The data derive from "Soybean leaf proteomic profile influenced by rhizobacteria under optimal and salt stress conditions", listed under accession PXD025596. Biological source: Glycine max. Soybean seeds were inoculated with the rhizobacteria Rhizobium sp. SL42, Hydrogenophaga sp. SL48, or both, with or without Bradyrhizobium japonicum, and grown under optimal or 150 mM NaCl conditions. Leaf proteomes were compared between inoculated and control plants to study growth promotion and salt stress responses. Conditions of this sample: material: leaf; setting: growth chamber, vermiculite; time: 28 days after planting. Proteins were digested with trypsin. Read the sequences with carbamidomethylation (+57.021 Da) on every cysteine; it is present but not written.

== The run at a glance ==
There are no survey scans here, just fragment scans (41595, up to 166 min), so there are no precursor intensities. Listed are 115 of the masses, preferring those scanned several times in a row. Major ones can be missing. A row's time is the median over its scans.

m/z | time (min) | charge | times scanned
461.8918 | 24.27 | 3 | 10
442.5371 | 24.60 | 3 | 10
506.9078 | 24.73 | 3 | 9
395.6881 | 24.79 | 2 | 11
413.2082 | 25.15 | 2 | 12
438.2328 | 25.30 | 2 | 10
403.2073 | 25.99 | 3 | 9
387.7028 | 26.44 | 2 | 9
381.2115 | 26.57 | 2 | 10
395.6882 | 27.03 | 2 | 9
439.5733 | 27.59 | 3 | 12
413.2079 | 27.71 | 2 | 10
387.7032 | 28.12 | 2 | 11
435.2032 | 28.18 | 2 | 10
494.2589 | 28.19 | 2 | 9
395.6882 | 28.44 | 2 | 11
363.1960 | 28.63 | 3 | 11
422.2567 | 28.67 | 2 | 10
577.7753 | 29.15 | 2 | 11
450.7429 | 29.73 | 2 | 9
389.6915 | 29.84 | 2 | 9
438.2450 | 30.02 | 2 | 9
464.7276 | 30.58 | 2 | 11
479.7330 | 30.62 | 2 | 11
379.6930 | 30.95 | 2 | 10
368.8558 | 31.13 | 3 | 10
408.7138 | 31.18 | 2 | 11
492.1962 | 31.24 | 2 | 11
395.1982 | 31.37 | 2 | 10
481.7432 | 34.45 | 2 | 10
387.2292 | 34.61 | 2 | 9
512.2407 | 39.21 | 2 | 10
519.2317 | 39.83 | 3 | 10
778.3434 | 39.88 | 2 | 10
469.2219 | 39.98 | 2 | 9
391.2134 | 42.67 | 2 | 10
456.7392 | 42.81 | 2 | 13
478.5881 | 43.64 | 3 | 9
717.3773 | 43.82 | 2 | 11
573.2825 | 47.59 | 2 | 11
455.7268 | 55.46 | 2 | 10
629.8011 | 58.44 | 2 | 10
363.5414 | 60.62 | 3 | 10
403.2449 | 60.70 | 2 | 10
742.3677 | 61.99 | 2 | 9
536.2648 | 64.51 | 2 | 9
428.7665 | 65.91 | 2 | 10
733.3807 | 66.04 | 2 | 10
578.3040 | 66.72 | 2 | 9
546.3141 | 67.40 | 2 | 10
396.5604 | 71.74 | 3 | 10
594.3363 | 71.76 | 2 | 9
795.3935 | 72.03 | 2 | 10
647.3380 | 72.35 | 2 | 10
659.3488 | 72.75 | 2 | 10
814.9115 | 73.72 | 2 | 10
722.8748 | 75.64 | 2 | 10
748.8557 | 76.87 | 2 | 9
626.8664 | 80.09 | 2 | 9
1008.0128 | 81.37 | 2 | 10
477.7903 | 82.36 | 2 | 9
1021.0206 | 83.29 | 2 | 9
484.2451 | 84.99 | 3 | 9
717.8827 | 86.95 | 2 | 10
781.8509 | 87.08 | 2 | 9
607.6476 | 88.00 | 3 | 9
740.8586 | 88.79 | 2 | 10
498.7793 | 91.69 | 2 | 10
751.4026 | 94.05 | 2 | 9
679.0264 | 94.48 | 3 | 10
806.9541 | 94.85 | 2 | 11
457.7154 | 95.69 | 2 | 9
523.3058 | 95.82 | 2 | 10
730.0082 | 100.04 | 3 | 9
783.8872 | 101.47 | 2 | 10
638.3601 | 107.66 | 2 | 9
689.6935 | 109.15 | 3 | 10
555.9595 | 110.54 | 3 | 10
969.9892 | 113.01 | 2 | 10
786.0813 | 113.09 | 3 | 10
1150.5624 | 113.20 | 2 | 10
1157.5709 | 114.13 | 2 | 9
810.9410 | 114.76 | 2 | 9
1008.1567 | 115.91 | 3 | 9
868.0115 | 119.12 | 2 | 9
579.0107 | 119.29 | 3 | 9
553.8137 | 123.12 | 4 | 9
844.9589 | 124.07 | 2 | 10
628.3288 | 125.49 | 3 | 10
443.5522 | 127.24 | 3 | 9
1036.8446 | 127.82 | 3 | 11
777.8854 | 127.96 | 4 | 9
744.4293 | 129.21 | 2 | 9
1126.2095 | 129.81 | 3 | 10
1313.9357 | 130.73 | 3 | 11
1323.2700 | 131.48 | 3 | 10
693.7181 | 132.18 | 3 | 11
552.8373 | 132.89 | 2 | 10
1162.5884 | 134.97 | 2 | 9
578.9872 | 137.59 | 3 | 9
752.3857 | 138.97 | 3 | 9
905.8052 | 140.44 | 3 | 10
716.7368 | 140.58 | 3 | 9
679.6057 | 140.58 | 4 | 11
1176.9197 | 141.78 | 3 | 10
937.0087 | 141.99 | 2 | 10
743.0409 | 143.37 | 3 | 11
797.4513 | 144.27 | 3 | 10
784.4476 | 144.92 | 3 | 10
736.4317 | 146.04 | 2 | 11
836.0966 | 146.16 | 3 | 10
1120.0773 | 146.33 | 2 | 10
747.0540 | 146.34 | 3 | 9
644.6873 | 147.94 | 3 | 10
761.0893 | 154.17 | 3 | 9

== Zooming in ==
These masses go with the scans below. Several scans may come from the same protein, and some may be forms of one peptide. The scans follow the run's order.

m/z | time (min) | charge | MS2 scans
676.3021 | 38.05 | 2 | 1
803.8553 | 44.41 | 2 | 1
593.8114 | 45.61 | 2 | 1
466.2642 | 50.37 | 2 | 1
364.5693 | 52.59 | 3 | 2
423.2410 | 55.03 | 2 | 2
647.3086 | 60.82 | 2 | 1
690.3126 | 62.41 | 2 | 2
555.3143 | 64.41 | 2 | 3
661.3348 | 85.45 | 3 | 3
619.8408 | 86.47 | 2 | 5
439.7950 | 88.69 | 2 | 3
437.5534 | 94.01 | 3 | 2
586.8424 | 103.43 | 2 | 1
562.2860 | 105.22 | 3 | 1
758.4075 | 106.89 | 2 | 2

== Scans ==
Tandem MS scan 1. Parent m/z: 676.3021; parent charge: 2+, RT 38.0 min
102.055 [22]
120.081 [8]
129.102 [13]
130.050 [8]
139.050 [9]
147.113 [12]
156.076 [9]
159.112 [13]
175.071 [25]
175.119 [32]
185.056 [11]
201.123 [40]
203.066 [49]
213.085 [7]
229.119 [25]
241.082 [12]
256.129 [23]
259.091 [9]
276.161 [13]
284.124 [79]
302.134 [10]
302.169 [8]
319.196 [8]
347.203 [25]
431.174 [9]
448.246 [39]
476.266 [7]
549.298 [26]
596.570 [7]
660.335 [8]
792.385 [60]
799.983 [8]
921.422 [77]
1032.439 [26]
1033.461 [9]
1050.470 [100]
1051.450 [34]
Shortlist:
1. DSVEEDQTTATR (high)
Protein: HP domain-containing protein (LOC100807846, K7LIQ6)
Marked peaks: 102.055 -> E immonium | 175.071 -> a2 | 175.119 -> y1 | 185.056 -> b2-18 | 201.123 -> internal VE-28 | 203.066 -> b2 | 229.119 -> internal VE | 241.082 -> internal EE-18 | 259.091 -> internal EE | 276.161 -> y2 | 284.124 -> b3-18 | 302.134 -> b3 | 347.203 -> y3 | 431.174 -> b4 | 448.246 -> y4 | 549.298 -> y5 | 660.335 -> y6-17 | 792.385 -> y7 | 921.422 -> y8 | 1050.470 -> y9

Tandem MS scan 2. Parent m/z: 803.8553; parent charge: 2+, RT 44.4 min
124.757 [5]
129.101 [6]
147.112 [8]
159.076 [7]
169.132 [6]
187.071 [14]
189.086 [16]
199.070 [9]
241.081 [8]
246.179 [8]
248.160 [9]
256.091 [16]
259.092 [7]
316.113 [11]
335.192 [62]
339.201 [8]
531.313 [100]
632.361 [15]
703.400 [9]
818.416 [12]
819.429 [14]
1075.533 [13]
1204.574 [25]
Shortlist:
1. DTGEEEQDATPVSTK (high)
Protein: Transmembrane protein (LOC100782152, A0A0R0IPF0)
Marked peaks: 129.101 -> y1-18 | 147.112 -> y1 | 159.076 -> internal TG | 187.071 -> internal GE | 189.086 -> a2 | 199.070 -> b2-18 | 241.081 -> internal EE-18 | 248.160 -> y2 | 256.091 -> b3-18 | 259.092 -> internal EE | 316.113 -> internal GEE | 335.192 -> y3 | 531.313 -> y5 | 632.361 -> y6 | 703.400 -> y7 | 818.416 -> y8 | 1075.533 -> y10 | 1204.574 -> y11

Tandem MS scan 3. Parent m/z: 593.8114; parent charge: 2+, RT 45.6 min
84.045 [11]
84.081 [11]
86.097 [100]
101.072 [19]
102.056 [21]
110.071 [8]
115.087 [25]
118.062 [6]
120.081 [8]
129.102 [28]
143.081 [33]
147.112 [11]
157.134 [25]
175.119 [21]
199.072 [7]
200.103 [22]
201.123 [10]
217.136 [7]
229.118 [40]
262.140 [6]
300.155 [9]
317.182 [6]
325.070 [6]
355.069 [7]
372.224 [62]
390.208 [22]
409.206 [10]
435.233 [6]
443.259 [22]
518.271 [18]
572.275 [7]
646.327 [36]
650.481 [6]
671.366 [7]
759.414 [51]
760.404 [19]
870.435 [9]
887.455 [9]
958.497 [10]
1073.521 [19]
Shortlist:
1. IDAQLQQSQR (high)
Protein: Homeobox protein knotted-1-like 3 (LOC100816347, A0A0R0GC11)
Marked peaks: 84.045 -> Q-17 immonium | 86.097 -> L/I immonium | 101.072 -> Q immonium | 175.119 -> y1 | 200.103 -> internal AQ | 201.123 -> a2 | 229.118 -> b2 | 300.155 -> b3 | 390.208 -> y3 | 435.233 -> y7-18^2+ | 518.271 -> y4 | 646.327 -> y5 | 759.414 -> y6 | 870.435 -> y7-17 | 887.455 -> y7 | 958.497 -> y8 | 1073.521 -> y9

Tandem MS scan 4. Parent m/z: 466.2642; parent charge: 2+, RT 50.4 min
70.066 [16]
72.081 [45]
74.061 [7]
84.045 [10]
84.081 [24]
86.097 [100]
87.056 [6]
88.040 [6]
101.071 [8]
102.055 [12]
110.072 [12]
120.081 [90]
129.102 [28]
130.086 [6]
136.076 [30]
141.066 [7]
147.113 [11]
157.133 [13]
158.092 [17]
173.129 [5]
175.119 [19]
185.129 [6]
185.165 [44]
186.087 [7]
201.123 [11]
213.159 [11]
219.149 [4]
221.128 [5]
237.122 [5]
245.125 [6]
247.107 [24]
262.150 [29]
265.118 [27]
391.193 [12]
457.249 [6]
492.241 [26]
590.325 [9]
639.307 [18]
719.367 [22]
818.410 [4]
Shortlist:
1. LVESLQSR (medium)
Protein: RNA helicase (LOC100779706, I1JQZ9), if the peptide is right
Marked peaks: 72.081 -> V immonium | 84.045 -> E-18 immonium | 86.097 -> L/I immonium | 101.071 -> Q immonium | 102.055 -> E immonium | 158.092 -> y1-17 | 173.129 -> internal SL-28 | 175.119 -> y1 | 185.165 -> a2 | 201.123 -> internal SL | 213.159 -> b2 | 245.125 -> y2-17 | 262.150 -> y2 | 590.325 -> y5 | 719.367 -> y6

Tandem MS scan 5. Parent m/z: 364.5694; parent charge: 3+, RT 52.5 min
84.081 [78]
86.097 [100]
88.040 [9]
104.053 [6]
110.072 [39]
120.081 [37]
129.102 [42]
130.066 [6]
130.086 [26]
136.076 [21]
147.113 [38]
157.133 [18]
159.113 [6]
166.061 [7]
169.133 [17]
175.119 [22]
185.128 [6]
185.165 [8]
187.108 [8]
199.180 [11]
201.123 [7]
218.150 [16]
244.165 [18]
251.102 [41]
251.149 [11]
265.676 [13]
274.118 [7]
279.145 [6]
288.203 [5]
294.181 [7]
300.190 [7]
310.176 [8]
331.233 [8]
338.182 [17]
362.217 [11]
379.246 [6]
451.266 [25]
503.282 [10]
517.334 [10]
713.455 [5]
Shortlist:
1. KIHPVSVLAK (high)
Protein: L-lactate dehydrogenase (LOC100803035, I1MUZ7)
Marked peaks: 84.081 -> K-17 immonium | 86.097 -> L/I immonium | 110.072 -> H immonium | 129.102 -> y1-18 | 130.086 -> y1-17 | 147.113 -> y1 | 201.123 -> y2-17 | 218.150 -> y2 | 300.190 -> y6-17^2+ | 331.233 -> y3 | 362.217 -> b3-17 | 379.246 -> b3 | 517.334 -> y5 | 713.455 -> y7

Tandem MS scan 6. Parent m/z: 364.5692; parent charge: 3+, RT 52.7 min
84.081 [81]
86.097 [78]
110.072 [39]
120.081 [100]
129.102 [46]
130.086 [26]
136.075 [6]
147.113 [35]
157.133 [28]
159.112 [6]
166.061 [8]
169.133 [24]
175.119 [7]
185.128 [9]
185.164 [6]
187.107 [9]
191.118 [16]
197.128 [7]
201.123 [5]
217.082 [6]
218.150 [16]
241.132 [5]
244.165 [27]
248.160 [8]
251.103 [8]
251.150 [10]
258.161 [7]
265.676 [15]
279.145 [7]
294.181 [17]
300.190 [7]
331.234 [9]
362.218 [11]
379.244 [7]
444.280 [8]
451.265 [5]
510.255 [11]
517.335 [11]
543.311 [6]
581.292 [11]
The same precursor as scan 5 and at about the same time. Recurring here: scan 5's b3, y1, y2, y3 and y5.
Shortlist:
1. KIHPVSVLAK (high)
Protein: L-lactate dehydrogenase (LOC100803035, I1MUZ7)
Marked peaks: 84.081 -> K-17 immonium | 86.097 -> L/I immonium | 110.072 -> H immonium | 129.102 -> y1-18 | 130.086 -> y1-17 | 147.113 -> y1 | 201.123 -> y2-17 | 218.150 -> y2 | 300.190 -> y6-17^2+ | 331.234 -> y3 | 362.218 -> b3-17 | 379.244 -> b3 | 517.335 -> y5

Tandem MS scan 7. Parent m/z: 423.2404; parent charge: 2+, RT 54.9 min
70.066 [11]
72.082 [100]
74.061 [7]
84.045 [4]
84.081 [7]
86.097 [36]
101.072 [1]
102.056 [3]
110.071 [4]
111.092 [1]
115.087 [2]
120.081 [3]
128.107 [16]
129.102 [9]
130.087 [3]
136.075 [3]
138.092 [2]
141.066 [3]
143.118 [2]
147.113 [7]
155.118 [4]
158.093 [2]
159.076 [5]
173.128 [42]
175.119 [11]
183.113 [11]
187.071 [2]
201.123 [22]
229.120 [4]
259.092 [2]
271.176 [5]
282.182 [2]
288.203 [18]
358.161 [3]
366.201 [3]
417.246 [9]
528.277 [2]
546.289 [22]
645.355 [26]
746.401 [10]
Shortlist:
1. VTVEEIR (high)
Protein: chalcone synthase (CHS13, I1N828)
Marked peaks: 72.082 -> V immonium | 74.061 -> T immonium | 84.045 -> E-18 immonium | 86.097 -> L/I immonium | 102.056 -> E immonium | 158.093 -> y1-17 | 173.128 -> a2 | 175.119 -> y1 | 183.113 -> b2-18 | 201.123 -> b2 | 229.120 -> internal VE | 259.092 -> internal EE | 271.176 -> y2-17 | 282.182 -> b3-18 | 288.203 -> y2 | 358.161 -> internal VEE | 417.246 -> y3 | 528.277 -> y4-18 | 546.289 -> y4 | 645.355 -> y5 | 746.401 -> y6

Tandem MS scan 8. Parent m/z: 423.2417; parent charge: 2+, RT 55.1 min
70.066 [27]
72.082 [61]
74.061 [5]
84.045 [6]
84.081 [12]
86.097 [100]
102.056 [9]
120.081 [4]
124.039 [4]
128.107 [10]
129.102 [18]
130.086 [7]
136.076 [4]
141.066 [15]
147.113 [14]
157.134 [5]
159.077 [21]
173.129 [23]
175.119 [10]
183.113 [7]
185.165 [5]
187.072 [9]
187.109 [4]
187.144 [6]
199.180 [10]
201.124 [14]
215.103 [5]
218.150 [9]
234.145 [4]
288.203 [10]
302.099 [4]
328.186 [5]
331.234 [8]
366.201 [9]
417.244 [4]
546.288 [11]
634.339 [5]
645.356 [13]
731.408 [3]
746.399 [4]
The same precursor as scan 7 and at about the same time. The peaks in common include scan 7's b2, y1, y2, y3, y4, y5 and y6.
Shortlist:
1. VTVEEIR (high)
Protein: chalcone synthase (CHS13, I1N828)
Marked peaks: 72.082 -> V immonium | 74.061 -> T immonium | 84.045 -> E-18 immonium | 86.097 -> L/I immonium | 102.056 -> E immonium | 173.129 -> a2 | 175.119 -> y1 | 183.113 -> b2-18 | 201.124 -> b2 | 288.203 -> y2 | 417.244 -> y3 | 546.288 -> y4 | 645.356 -> y5 | 746.399 -> y6

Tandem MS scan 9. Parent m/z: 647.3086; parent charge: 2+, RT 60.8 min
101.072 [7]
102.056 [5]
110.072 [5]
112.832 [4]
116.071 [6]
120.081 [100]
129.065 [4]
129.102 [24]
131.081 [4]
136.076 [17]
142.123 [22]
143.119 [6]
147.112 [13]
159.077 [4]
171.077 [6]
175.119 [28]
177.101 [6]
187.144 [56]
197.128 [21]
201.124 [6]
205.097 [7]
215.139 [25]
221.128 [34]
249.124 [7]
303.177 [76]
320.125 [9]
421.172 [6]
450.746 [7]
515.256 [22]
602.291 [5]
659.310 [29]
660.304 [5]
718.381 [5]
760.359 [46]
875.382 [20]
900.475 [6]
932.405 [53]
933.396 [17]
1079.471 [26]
Shortlist:
1. ITFGDTGSPDQR (high)
Protein: Peptidase A1 domain-containing protein (GLYMA_02G045100, A0A0R0KZS8)
Marked peaks: 101.072 -> Q immonium | 120.081 -> F immonium | 131.081 -> internal TG-28 | 159.077 -> internal TG | 175.119 -> y1 | 177.101 -> internal FG-28 | 187.144 -> a2 | 197.128 -> b2-18 | 205.097 -> internal FG | 215.139 -> b2 | 221.128 -> internal TF-28 | 249.124 -> internal TF | 303.177 -> y2 | 320.125 -> internal FGD | 421.172 -> internal TFGD | 515.256 -> y4 | 602.291 -> y5 | 659.310 -> y6 | 760.359 -> y7 | 875.382 -> y8 | 932.405 -> y9 | 1079.471 -> y10

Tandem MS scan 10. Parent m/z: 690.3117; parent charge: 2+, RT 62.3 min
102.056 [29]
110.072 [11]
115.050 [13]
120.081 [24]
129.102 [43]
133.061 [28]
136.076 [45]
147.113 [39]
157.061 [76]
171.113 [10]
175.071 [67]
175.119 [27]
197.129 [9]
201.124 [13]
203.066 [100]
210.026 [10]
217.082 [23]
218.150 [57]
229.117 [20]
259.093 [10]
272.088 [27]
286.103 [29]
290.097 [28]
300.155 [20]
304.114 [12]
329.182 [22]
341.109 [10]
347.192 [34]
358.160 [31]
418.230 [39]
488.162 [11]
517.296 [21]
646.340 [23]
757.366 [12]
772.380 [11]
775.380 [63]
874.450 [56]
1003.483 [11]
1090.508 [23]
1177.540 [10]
Shortlist:
1. SDSSEVEEVAEAK (high)
Protein: HP domain-containing protein (LOC100807846, K7LIQ6)
Marked peaks: 102.056 -> E immonium | 129.102 -> y1-18 | 147.113 -> y1 | 171.113 -> internal VA | 175.071 -> a2 | 201.124 -> y2-17 | 203.066 -> b2 | 217.082 -> internal SE | 218.150 -> y2 | 229.117 -> internal EV | 259.093 -> internal EE | 272.088 -> b3-18 | 286.103 -> internal SSE-18 | 290.097 -> b3 | 300.155 -> internal EVA | 304.114 -> internal SSE | 329.182 -> y3-18 | 347.192 -> y3 | 358.160 -> internal EVE | 418.230 -> y4 | 488.162 -> b5-18 | 517.296 -> y5 | 646.340 -> y6 | 757.366 -> y7-18 | 775.380 -> y7 | 874.450 -> y8 | 1003.483 -> y9

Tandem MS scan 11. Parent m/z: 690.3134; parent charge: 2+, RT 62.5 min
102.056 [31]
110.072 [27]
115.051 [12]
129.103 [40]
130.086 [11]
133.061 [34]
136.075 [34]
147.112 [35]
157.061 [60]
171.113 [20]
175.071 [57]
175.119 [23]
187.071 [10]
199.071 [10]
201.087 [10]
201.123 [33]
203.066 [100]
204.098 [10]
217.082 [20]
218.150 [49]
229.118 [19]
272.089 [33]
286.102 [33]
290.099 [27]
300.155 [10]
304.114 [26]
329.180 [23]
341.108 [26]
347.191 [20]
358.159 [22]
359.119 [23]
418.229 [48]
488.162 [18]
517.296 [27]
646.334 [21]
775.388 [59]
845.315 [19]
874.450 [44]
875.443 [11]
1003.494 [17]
The same precursor as scan 10 and at about the same time. The peaks in common include that scan's y2, y3, y4, y5, y6, y7, y8 and y9.
Shortlist:
1. SDSSEVEEVAEAK (high)
Protein: HP domain-containing protein (LOC100807846, K7LIQ6)
Marked peaks: 102.056 -> E immonium | 129.103 -> y1-18 | 130.086 -> y1-17 | 147.112 -> y1 | 171.113 -> internal VA | 175.071 -> a2 | 199.071 -> internal SE-18 | 201.087 -> internal AE | 201.123 -> y2-17 | 203.066 -> b2 | 217.082 -> internal SE | 218.150 -> y2 | 229.118 -> internal EV | 272.089 -> b3-18 | 286.102 -> internal SSE-18 | 290.099 -> b3 | 300.155 -> internal EVA | 304.114 -> internal SSE | 329.180 -> y3-18 | 347.191 -> y3 | 358.159 -> internal EVE | 359.119 -> b4-18 | 418.229 -> y4 | 488.162 -> b5-18 | 517.296 -> y5 | 646.334 -> y6 | 775.388 -> y7 | 845.315 -> b8-18 | 874.450 -> y8 | 1003.494 -> y9

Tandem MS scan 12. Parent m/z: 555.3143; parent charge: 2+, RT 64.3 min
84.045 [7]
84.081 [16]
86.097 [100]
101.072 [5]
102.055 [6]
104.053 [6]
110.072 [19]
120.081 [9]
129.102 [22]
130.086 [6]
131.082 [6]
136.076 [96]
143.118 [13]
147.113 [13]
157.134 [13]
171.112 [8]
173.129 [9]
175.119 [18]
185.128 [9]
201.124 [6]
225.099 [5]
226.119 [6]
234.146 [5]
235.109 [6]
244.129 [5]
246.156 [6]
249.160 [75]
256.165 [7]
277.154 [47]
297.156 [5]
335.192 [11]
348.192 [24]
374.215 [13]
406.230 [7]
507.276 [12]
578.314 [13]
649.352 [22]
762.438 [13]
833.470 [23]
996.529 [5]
Shortlist:
1. LYAIAATATSK (high)
Protein: RNA helicase (LOC100779706, I1JQZ9)
Marked peaks: 84.081 -> K-17 immonium | 86.097 -> L/I immonium | 129.102 -> y1-18 | 130.086 -> y1-17 | 136.076 -> Y immonium | 147.113 -> y1 | 157.134 -> internal AI-28 | 185.128 -> internal AI | 226.119 -> internal AAT-18 | 234.146 -> y2 | 235.109 -> internal YA | 244.129 -> internal AAT | 249.160 -> a2 | 256.165 -> internal AIA | 277.154 -> b2 | 335.192 -> y3 | 348.192 -> b3 | 406.230 -> y4 | 507.276 -> y5 | 578.314 -> y6 | 649.352 -> y7 | 762.438 -> y8 | 833.470 -> y9 | 996.529 -> y10

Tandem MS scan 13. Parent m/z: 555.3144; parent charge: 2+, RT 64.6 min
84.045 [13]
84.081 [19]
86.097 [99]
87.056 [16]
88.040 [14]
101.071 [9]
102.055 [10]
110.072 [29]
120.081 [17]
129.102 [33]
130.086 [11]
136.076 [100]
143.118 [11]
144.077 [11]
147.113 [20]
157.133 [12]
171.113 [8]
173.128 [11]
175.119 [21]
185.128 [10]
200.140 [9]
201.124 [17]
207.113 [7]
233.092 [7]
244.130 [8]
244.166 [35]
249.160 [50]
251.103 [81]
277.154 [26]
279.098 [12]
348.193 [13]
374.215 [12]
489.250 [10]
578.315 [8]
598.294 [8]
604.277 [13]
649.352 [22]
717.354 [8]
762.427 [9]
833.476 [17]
The same precursor as scan 12 and at about the same time. Shared peaks include that scan's b2, b3, y1, y6, y7, y8 and y9.
Shortlist:
1. LYAIAATATSK (high)
Protein: RNA helicase (LOC100779706, I1JQZ9)
Marked peaks: 84.081 -> K-17 immonium | 86.097 -> L/I immonium | 129.102 -> y1-18 | 130.086 -> y1-17 | 136.076 -> Y immonium | 147.113 -> y1 | 157.133 -> internal AI-28 | 185.128 -> internal AI | 244.130 -> internal AAT | 249.160 -> a2 | 277.154 -> b2 | 348.193 -> b3 | 578.315 -> y6 | 649.352 -> y7 | 762.427 -> y8 | 833.476 -> y9

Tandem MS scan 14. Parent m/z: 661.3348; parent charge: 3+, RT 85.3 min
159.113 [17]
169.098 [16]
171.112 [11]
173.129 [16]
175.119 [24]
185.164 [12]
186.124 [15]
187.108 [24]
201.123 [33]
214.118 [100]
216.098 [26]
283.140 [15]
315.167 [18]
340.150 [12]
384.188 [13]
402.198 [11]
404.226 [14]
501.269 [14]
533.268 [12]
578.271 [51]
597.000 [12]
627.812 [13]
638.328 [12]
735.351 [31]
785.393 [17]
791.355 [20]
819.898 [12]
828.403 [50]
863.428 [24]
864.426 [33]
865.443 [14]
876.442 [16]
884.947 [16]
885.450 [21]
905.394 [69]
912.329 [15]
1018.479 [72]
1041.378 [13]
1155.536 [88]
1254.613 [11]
Shortlist:
1. GGVLSVTNVHLNEEETQR (high)
Protein: L-lactate dehydrogenase (LOC100803035, I1MUZ7)
Marked peaks: 159.113 -> internal SV-28 | 169.098 -> internal SV-18 | 173.129 -> internal LS-28 | 175.119 -> y1 | 186.124 -> a3 | 187.108 -> internal SV | 201.123 -> internal LS | 214.118 -> b3 | 216.098 -> internal TN | 315.167 -> internal VTN | 402.198 -> internal SVTN | 404.226 -> y3 | 533.268 -> y4 | 578.271 -> y9^2+ | 627.812 -> y10^2+ | 735.351 -> y12^2+ | 791.355 -> y6 | 819.898 -> y14-17^2+ | 828.403 -> y14^2+ | 876.442 -> y15-17^2+ | 884.947 -> y15^2+ | 885.450 -> y15^2+ 13C | 905.394 -> y7 | 1018.479 -> y8 | 1155.536 -> y9 | 1254.613 -> y10

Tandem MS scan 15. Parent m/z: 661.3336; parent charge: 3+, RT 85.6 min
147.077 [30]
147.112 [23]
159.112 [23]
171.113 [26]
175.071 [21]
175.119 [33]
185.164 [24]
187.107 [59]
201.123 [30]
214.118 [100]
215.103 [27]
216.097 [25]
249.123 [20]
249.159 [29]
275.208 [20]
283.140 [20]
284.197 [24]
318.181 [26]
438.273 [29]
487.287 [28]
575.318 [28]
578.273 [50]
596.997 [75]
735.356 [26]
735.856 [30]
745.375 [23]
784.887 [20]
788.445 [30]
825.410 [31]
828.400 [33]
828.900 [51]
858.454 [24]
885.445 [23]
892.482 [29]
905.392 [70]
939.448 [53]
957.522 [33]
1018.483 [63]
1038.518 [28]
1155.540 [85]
Same precursor as scan 14 and at about the same time. The peaks in common include scan 14's b3, y1, y7, y8, y9, y9^2+, y12^2+ and y14^2+.
Shortlist:
1. GGVLSVTNVHLNEEETQR (fairly high)
Protein: L-lactate dehydrogenase (LOC100803035, I1MUZ7)
Marked peaks: 175.119 -> y1 | 214.118 -> b3 | 578.273 -> y9^2+ | 735.356 -> y12^2+ | 735.856 -> y12^2+ 13C | 784.887 -> y13^2+ | 828.400 -> y14^2+ | 828.900 -> y14^2+ 13C | 905.392 -> y7 | 1018.483 -> y8 | 1155.540 -> y9

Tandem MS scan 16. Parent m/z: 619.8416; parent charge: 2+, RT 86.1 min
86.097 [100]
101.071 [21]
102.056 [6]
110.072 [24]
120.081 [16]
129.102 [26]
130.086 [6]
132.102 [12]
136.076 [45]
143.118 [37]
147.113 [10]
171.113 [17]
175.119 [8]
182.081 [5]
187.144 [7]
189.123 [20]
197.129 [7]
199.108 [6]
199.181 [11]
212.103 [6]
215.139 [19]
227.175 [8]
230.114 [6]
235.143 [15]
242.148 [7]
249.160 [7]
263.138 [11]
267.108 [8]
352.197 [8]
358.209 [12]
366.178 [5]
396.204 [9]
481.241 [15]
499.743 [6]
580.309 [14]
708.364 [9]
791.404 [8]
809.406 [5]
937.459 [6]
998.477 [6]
Shortlist:
1. TIHEVQTQLGI (high)
Protein: L-lactate dehydrogenase (LOC100803035, I1MUZ7)
Marked peaks: 86.097 -> L/I immonium | 101.071 -> Q immonium | 102.056 -> E immonium | 110.072 -> H immonium | 132.102 -> y1 | 171.113 -> y2-18 | 187.144 -> a2 | 189.123 -> y2 | 197.129 -> b2-18 | 212.103 -> internal QT-18 | 215.139 -> b2 | 230.114 -> internal QT | 242.148 -> internal QL | 267.108 -> internal HE | 352.197 -> b3 | 366.178 -> internal HEV | 396.204 -> b7-18^2+ | 481.241 -> b4 | 580.309 -> b5 | 708.364 -> b6 | 791.404 -> b7-18 | 809.406 -> b7 | 937.459 -> b8

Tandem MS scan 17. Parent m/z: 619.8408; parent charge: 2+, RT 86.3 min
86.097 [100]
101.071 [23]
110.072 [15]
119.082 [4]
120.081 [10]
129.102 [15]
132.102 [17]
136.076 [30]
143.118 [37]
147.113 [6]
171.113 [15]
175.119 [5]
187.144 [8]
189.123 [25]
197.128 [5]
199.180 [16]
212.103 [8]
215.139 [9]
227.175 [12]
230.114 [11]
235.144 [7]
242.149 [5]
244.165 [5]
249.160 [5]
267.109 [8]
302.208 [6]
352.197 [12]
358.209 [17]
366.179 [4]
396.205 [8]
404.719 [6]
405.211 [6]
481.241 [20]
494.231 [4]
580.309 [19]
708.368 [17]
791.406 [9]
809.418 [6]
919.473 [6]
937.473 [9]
The same precursor as scan 16 and at about the same time. The peaks in common include that scan's b3, b4, b5, b6, b7, b8, y1 and y2.
Shortlist:
1. TIHEVQTQLGI (high)
Protein: L-lactate dehydrogenase (LOC100803035, I1MUZ7)
Marked peaks: 86.097 -> L/I immonium | 101.071 -> Q immonium | 110.072 -> H immonium | 132.102 -> y1 | 171.113 -> y2-18 | 187.144 -> a2 | 189.123 -> y2 | 197.128 -> b2-18 | 212.103 -> internal QT-18 | 215.139 -> b2 | 230.114 -> internal QT | 242.149 -> internal QL | 267.109 -> internal HE | 302.208 -> y3 | 352.197 -> b3 | 366.179 -> internal HEV | 396.205 -> b7-18^2+ | 405.211 -> b7^2+ | 481.241 -> b4 | 580.309 -> b5 | 708.368 -> b6 | 791.406 -> b7-18 | 809.418 -> b7 | 937.473 -> b8

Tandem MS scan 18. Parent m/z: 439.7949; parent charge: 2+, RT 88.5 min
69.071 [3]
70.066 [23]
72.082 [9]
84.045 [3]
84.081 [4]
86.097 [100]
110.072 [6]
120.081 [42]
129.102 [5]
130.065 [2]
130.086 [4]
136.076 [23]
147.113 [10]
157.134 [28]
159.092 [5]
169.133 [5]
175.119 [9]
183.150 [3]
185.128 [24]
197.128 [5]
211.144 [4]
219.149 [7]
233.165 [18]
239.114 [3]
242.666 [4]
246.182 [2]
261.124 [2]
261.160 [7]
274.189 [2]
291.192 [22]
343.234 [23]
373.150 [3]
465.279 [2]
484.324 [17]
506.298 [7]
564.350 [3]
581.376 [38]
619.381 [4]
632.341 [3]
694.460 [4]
Shortlist:
1. AIIPPLVR (high)
Protein: L-lactate dehydrogenase (LOC100803035, I1MUZ7)
Marked peaks: 70.066 -> P immonium | 72.082 -> V immonium | 86.097 -> L/I immonium | 157.134 -> a2 | 175.119 -> y1 | 183.150 -> internal IP-28 | 185.128 -> b2 | 211.144 -> internal IP | 242.666 -> y4^2+ | 274.189 -> y2 | 291.192 -> y5^2+ | 484.324 -> y4 | 564.350 -> y5-17 | 581.376 -> y5 | 694.460 -> y6

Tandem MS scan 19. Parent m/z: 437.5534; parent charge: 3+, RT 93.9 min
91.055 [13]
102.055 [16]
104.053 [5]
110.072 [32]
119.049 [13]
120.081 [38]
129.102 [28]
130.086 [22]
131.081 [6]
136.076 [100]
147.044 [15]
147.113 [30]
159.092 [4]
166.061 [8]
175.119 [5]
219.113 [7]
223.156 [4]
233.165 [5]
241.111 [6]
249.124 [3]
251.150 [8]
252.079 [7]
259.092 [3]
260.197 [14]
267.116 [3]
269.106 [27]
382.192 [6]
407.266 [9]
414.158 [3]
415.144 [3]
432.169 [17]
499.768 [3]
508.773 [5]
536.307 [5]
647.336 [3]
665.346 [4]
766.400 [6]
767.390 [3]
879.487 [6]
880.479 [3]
Shortlist:
1. YMHLTEEFLK (high)
Protein: chalcone synthase (CHS13, I1N828)
Marked peaks: 102.055 -> E immonium | 104.053 -> M immonium | 110.072 -> H immonium | 120.081 -> F immonium | 129.102 -> y1-18 | 130.086 -> y1-17 | 136.076 -> Y immonium | 147.113 -> y1 | 223.156 -> internal HL-28 | 241.111 -> internal MH-28 | 251.150 -> internal HL | 259.092 -> internal EE | 260.197 -> y2 | 267.116 -> a2 | 269.106 -> internal MH | 382.192 -> internal MHL | 407.266 -> y3 | 414.158 -> b3-18 | 432.169 -> b3 | 499.768 -> y8-18^2+ | 508.773 -> y8^2+ | 536.307 -> y4 | 647.336 -> y5-18 | 665.346 -> y5 | 766.400 -> y6 | 879.487 -> y7

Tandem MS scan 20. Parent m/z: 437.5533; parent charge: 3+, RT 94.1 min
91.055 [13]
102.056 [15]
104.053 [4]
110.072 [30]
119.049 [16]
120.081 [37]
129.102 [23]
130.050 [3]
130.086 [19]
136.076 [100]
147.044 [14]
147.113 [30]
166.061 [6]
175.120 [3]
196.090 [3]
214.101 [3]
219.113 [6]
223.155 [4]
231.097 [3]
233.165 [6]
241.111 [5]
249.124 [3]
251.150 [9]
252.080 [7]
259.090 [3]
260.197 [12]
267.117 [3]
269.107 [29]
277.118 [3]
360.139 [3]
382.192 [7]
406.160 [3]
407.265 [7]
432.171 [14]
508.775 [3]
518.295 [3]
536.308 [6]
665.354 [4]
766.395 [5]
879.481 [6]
Same precursor as scan 19 and at about the same time. Recurring here: scan 19's y1, y2, y3, y4, y5, y6, y7 and y8^2+.
Shortlist:
1. YMHLTEEFLK (high)
Protein: chalcone synthase (CHS13, I1N828)
Marked peaks: 102.056 -> E immonium | 104.053 -> M immonium | 110.072 -> H immonium | 120.081 -> F immonium | 129.102 -> y1-18 | 130.086 -> y1-17 | 136.076 -> Y immonium | 147.113 -> y1 | 223.155 -> internal HL-28 | 231.097 -> internal TE | 241.111 -> internal MH-28 | 249.124 -> internal EF-28 | 251.150 -> internal HL | 260.197 -> y2 | 267.117 -> a2 | 269.107 -> internal MH | 277.118 -> internal EF | 360.139 -> internal TEE | 382.192 -> internal MHL | 406.160 -> internal EEF | 407.265 -> y3 | 432.171 -> b3 | 508.775 -> y8^2+ | 518.295 -> y4-18 | 536.308 -> y4 | 665.354 -> y5 | 766.395 -> y6 | 879.481 -> y7

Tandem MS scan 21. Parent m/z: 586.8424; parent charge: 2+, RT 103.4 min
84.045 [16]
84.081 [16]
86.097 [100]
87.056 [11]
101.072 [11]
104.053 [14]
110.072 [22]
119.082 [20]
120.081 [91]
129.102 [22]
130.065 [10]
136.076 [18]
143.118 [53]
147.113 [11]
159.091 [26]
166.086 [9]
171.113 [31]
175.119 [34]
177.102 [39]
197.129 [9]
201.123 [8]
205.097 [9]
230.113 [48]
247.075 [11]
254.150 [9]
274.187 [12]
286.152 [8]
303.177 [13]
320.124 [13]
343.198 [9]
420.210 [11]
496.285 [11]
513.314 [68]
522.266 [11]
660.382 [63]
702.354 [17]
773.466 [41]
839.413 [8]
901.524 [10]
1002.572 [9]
Shortlist:
1. GITQLFPIQR (high)
Protein: RNA helicase (LOC100779706, I1JQZ9)
Marked peaks: 84.045 -> Q-17 immonium | 86.097 -> L/I immonium | 101.072 -> Q immonium | 120.081 -> F immonium | 143.118 -> a2 | 171.113 -> b2 | 175.119 -> y1 | 230.113 -> internal TQ | 254.150 -> b3-18 | 286.152 -> y2-17 | 303.177 -> y2 | 343.198 -> internal ITQ | 513.314 -> y4 | 773.466 -> y6 | 901.524 -> y7 | 1002.572 -> y8

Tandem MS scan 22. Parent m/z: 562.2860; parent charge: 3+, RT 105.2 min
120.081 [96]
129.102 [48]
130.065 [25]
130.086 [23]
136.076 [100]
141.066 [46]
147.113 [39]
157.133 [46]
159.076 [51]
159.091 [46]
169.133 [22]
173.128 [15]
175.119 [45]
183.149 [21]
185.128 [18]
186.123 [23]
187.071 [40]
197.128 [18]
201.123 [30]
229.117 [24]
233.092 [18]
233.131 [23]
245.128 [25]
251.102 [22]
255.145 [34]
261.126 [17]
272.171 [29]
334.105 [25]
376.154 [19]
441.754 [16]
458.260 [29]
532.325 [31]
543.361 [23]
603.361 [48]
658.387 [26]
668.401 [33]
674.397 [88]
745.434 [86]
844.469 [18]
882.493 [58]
Shortlist:
1. GEM(ox)LDLQHAAAFLPR (high)
Protein: L-lactate dehydrogenase (LOC100803035, I1MUZ7)
Marked peaks: 120.081 -> F immonium | 159.076 -> a2 | 175.119 -> y1 | 187.071 -> b2 | 201.123 -> internal LD-28 | 229.117 -> internal LD | 233.131 -> internal M(ox)L-28 | 255.145 -> y2-17 | 261.126 -> internal M(ox)L | 272.171 -> y2 | 334.105 -> b3 | 376.154 -> internal M(ox)LD | 441.754 -> y8^2+ | 532.325 -> y4 | 603.361 -> y5 | 674.397 -> y6 | 745.434 -> y7 | 882.493 -> y8

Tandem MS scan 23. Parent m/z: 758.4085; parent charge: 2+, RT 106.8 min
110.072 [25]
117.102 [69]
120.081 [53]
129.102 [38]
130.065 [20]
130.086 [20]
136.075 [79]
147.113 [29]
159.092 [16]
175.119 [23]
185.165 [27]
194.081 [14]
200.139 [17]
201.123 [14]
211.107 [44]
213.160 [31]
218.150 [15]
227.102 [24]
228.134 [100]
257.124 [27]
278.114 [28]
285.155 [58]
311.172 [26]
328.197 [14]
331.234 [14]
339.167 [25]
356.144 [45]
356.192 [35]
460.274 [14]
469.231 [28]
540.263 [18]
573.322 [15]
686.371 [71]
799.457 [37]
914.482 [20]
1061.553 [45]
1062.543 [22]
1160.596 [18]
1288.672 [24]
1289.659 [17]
Shortlist:
1. VQGAVFDLPEEIAK (high)
Protein: RNA helicase (LOC100779706, I1JQZ9)
Marked peaks: 120.081 -> F immonium | 129.102 -> y1-18 | 130.086 -> y1-17 | 147.113 -> y1 | 200.139 -> a2 | 201.123 -> y2-17 | 211.107 -> b2-17 | 218.150 -> y2 | 227.102 -> internal PE | 228.134 -> b2 | 257.124 -> internal QGA | 285.155 -> b3 | 328.197 -> a4 | 331.234 -> y3 | 339.167 -> b4-17 | 356.144 -> internal PEE | 356.192 -> b4 | 460.274 -> y4 | 469.231 -> internal LPEE | 540.263 -> internal PEEIA | 686.371 -> y6 | 799.457 -> y7 | 914.482 -> y8 | 1061.553 -> y9 | 1288.672 -> y12

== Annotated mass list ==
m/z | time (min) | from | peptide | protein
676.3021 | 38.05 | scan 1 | DSVEEDQTTATR | HP domain-containing protein (K7LIQ6)
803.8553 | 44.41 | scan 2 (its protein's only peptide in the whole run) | DTGEEEQDATPVSTK | Transmembrane protein (A0A0R0IPF0) (rests on one peptide)
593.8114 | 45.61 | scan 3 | IDAQLQQSQR | Homeobox protein knotted-1-like 3 (A0A0R0GC11)
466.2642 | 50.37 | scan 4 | LVESLQSR (uncertain) | RNA helicase (I1JQZ9), if the peptide is right
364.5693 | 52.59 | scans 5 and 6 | KIHPVSVLAK | L-lactate dehydrogenase (I1MUZ7)
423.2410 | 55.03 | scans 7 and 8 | VTVEEIR | CHS13
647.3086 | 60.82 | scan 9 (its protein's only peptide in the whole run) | ITFGDTGSPDQR | Peptidase A1 domain-containing protein (A0A0R0KZS8) (rests on one peptide)
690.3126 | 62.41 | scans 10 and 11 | SDSSEVEEVAEAK | HP domain-containing protein (K7LIQ6)
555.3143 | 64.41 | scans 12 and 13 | LYAIAATATSK | RNA helicase (I1JQZ9)
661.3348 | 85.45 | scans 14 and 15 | GGVLSVTNVHLNEEETQR | L-lactate dehydrogenase (I1MUZ7)
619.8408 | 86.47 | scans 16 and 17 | TIHEVQTQLGI | L-lactate dehydrogenase (I1MUZ7)
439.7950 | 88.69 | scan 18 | AIIPPLVR | L-lactate dehydrogenase (I1MUZ7)
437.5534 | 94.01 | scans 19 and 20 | YMHLTEEFLK | CHS13
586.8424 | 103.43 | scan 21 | GITQLFPIQR | RNA helicase (I1JQZ9)
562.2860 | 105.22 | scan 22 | GEM(ox)LDLQHAAAFLPR | L-lactate dehydrogenase (I1MUZ7)
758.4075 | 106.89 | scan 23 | VQGAVFDLPEEIAK | RNA helicase (I1JQZ9)

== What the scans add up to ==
- Scans 1, 10 and 11: 2 peptides of HP domain-containing protein (LOC100807846, K7LIQ6). These scans cover residues 445-456 and 870-882 of its 973 residues.
- Scans 5, 6, 14, 15, 16, 17, 18 and 22: 5 peptides of L-lactate dehydrogenase (LOC100803035, I1MUZ7). These scans cover residues 77-91, 136-143, 286-295, 315-332 and 339-349 of its 349 residues.
- Scans 7, 8, 19 and 20: 2 peptides of chalcone synthase (CHS13, I1N828). These scans cover residues 2-8 and 69-78 of its 391 residues.
- Scans 12, 13, 21 and 23: 3 peptides of RNA helicase (LOC100779706, I1JQZ9). These scans cover residues 130-139, 335-345 and 603-616 of its 771 residues. Scan 4 may belong here too.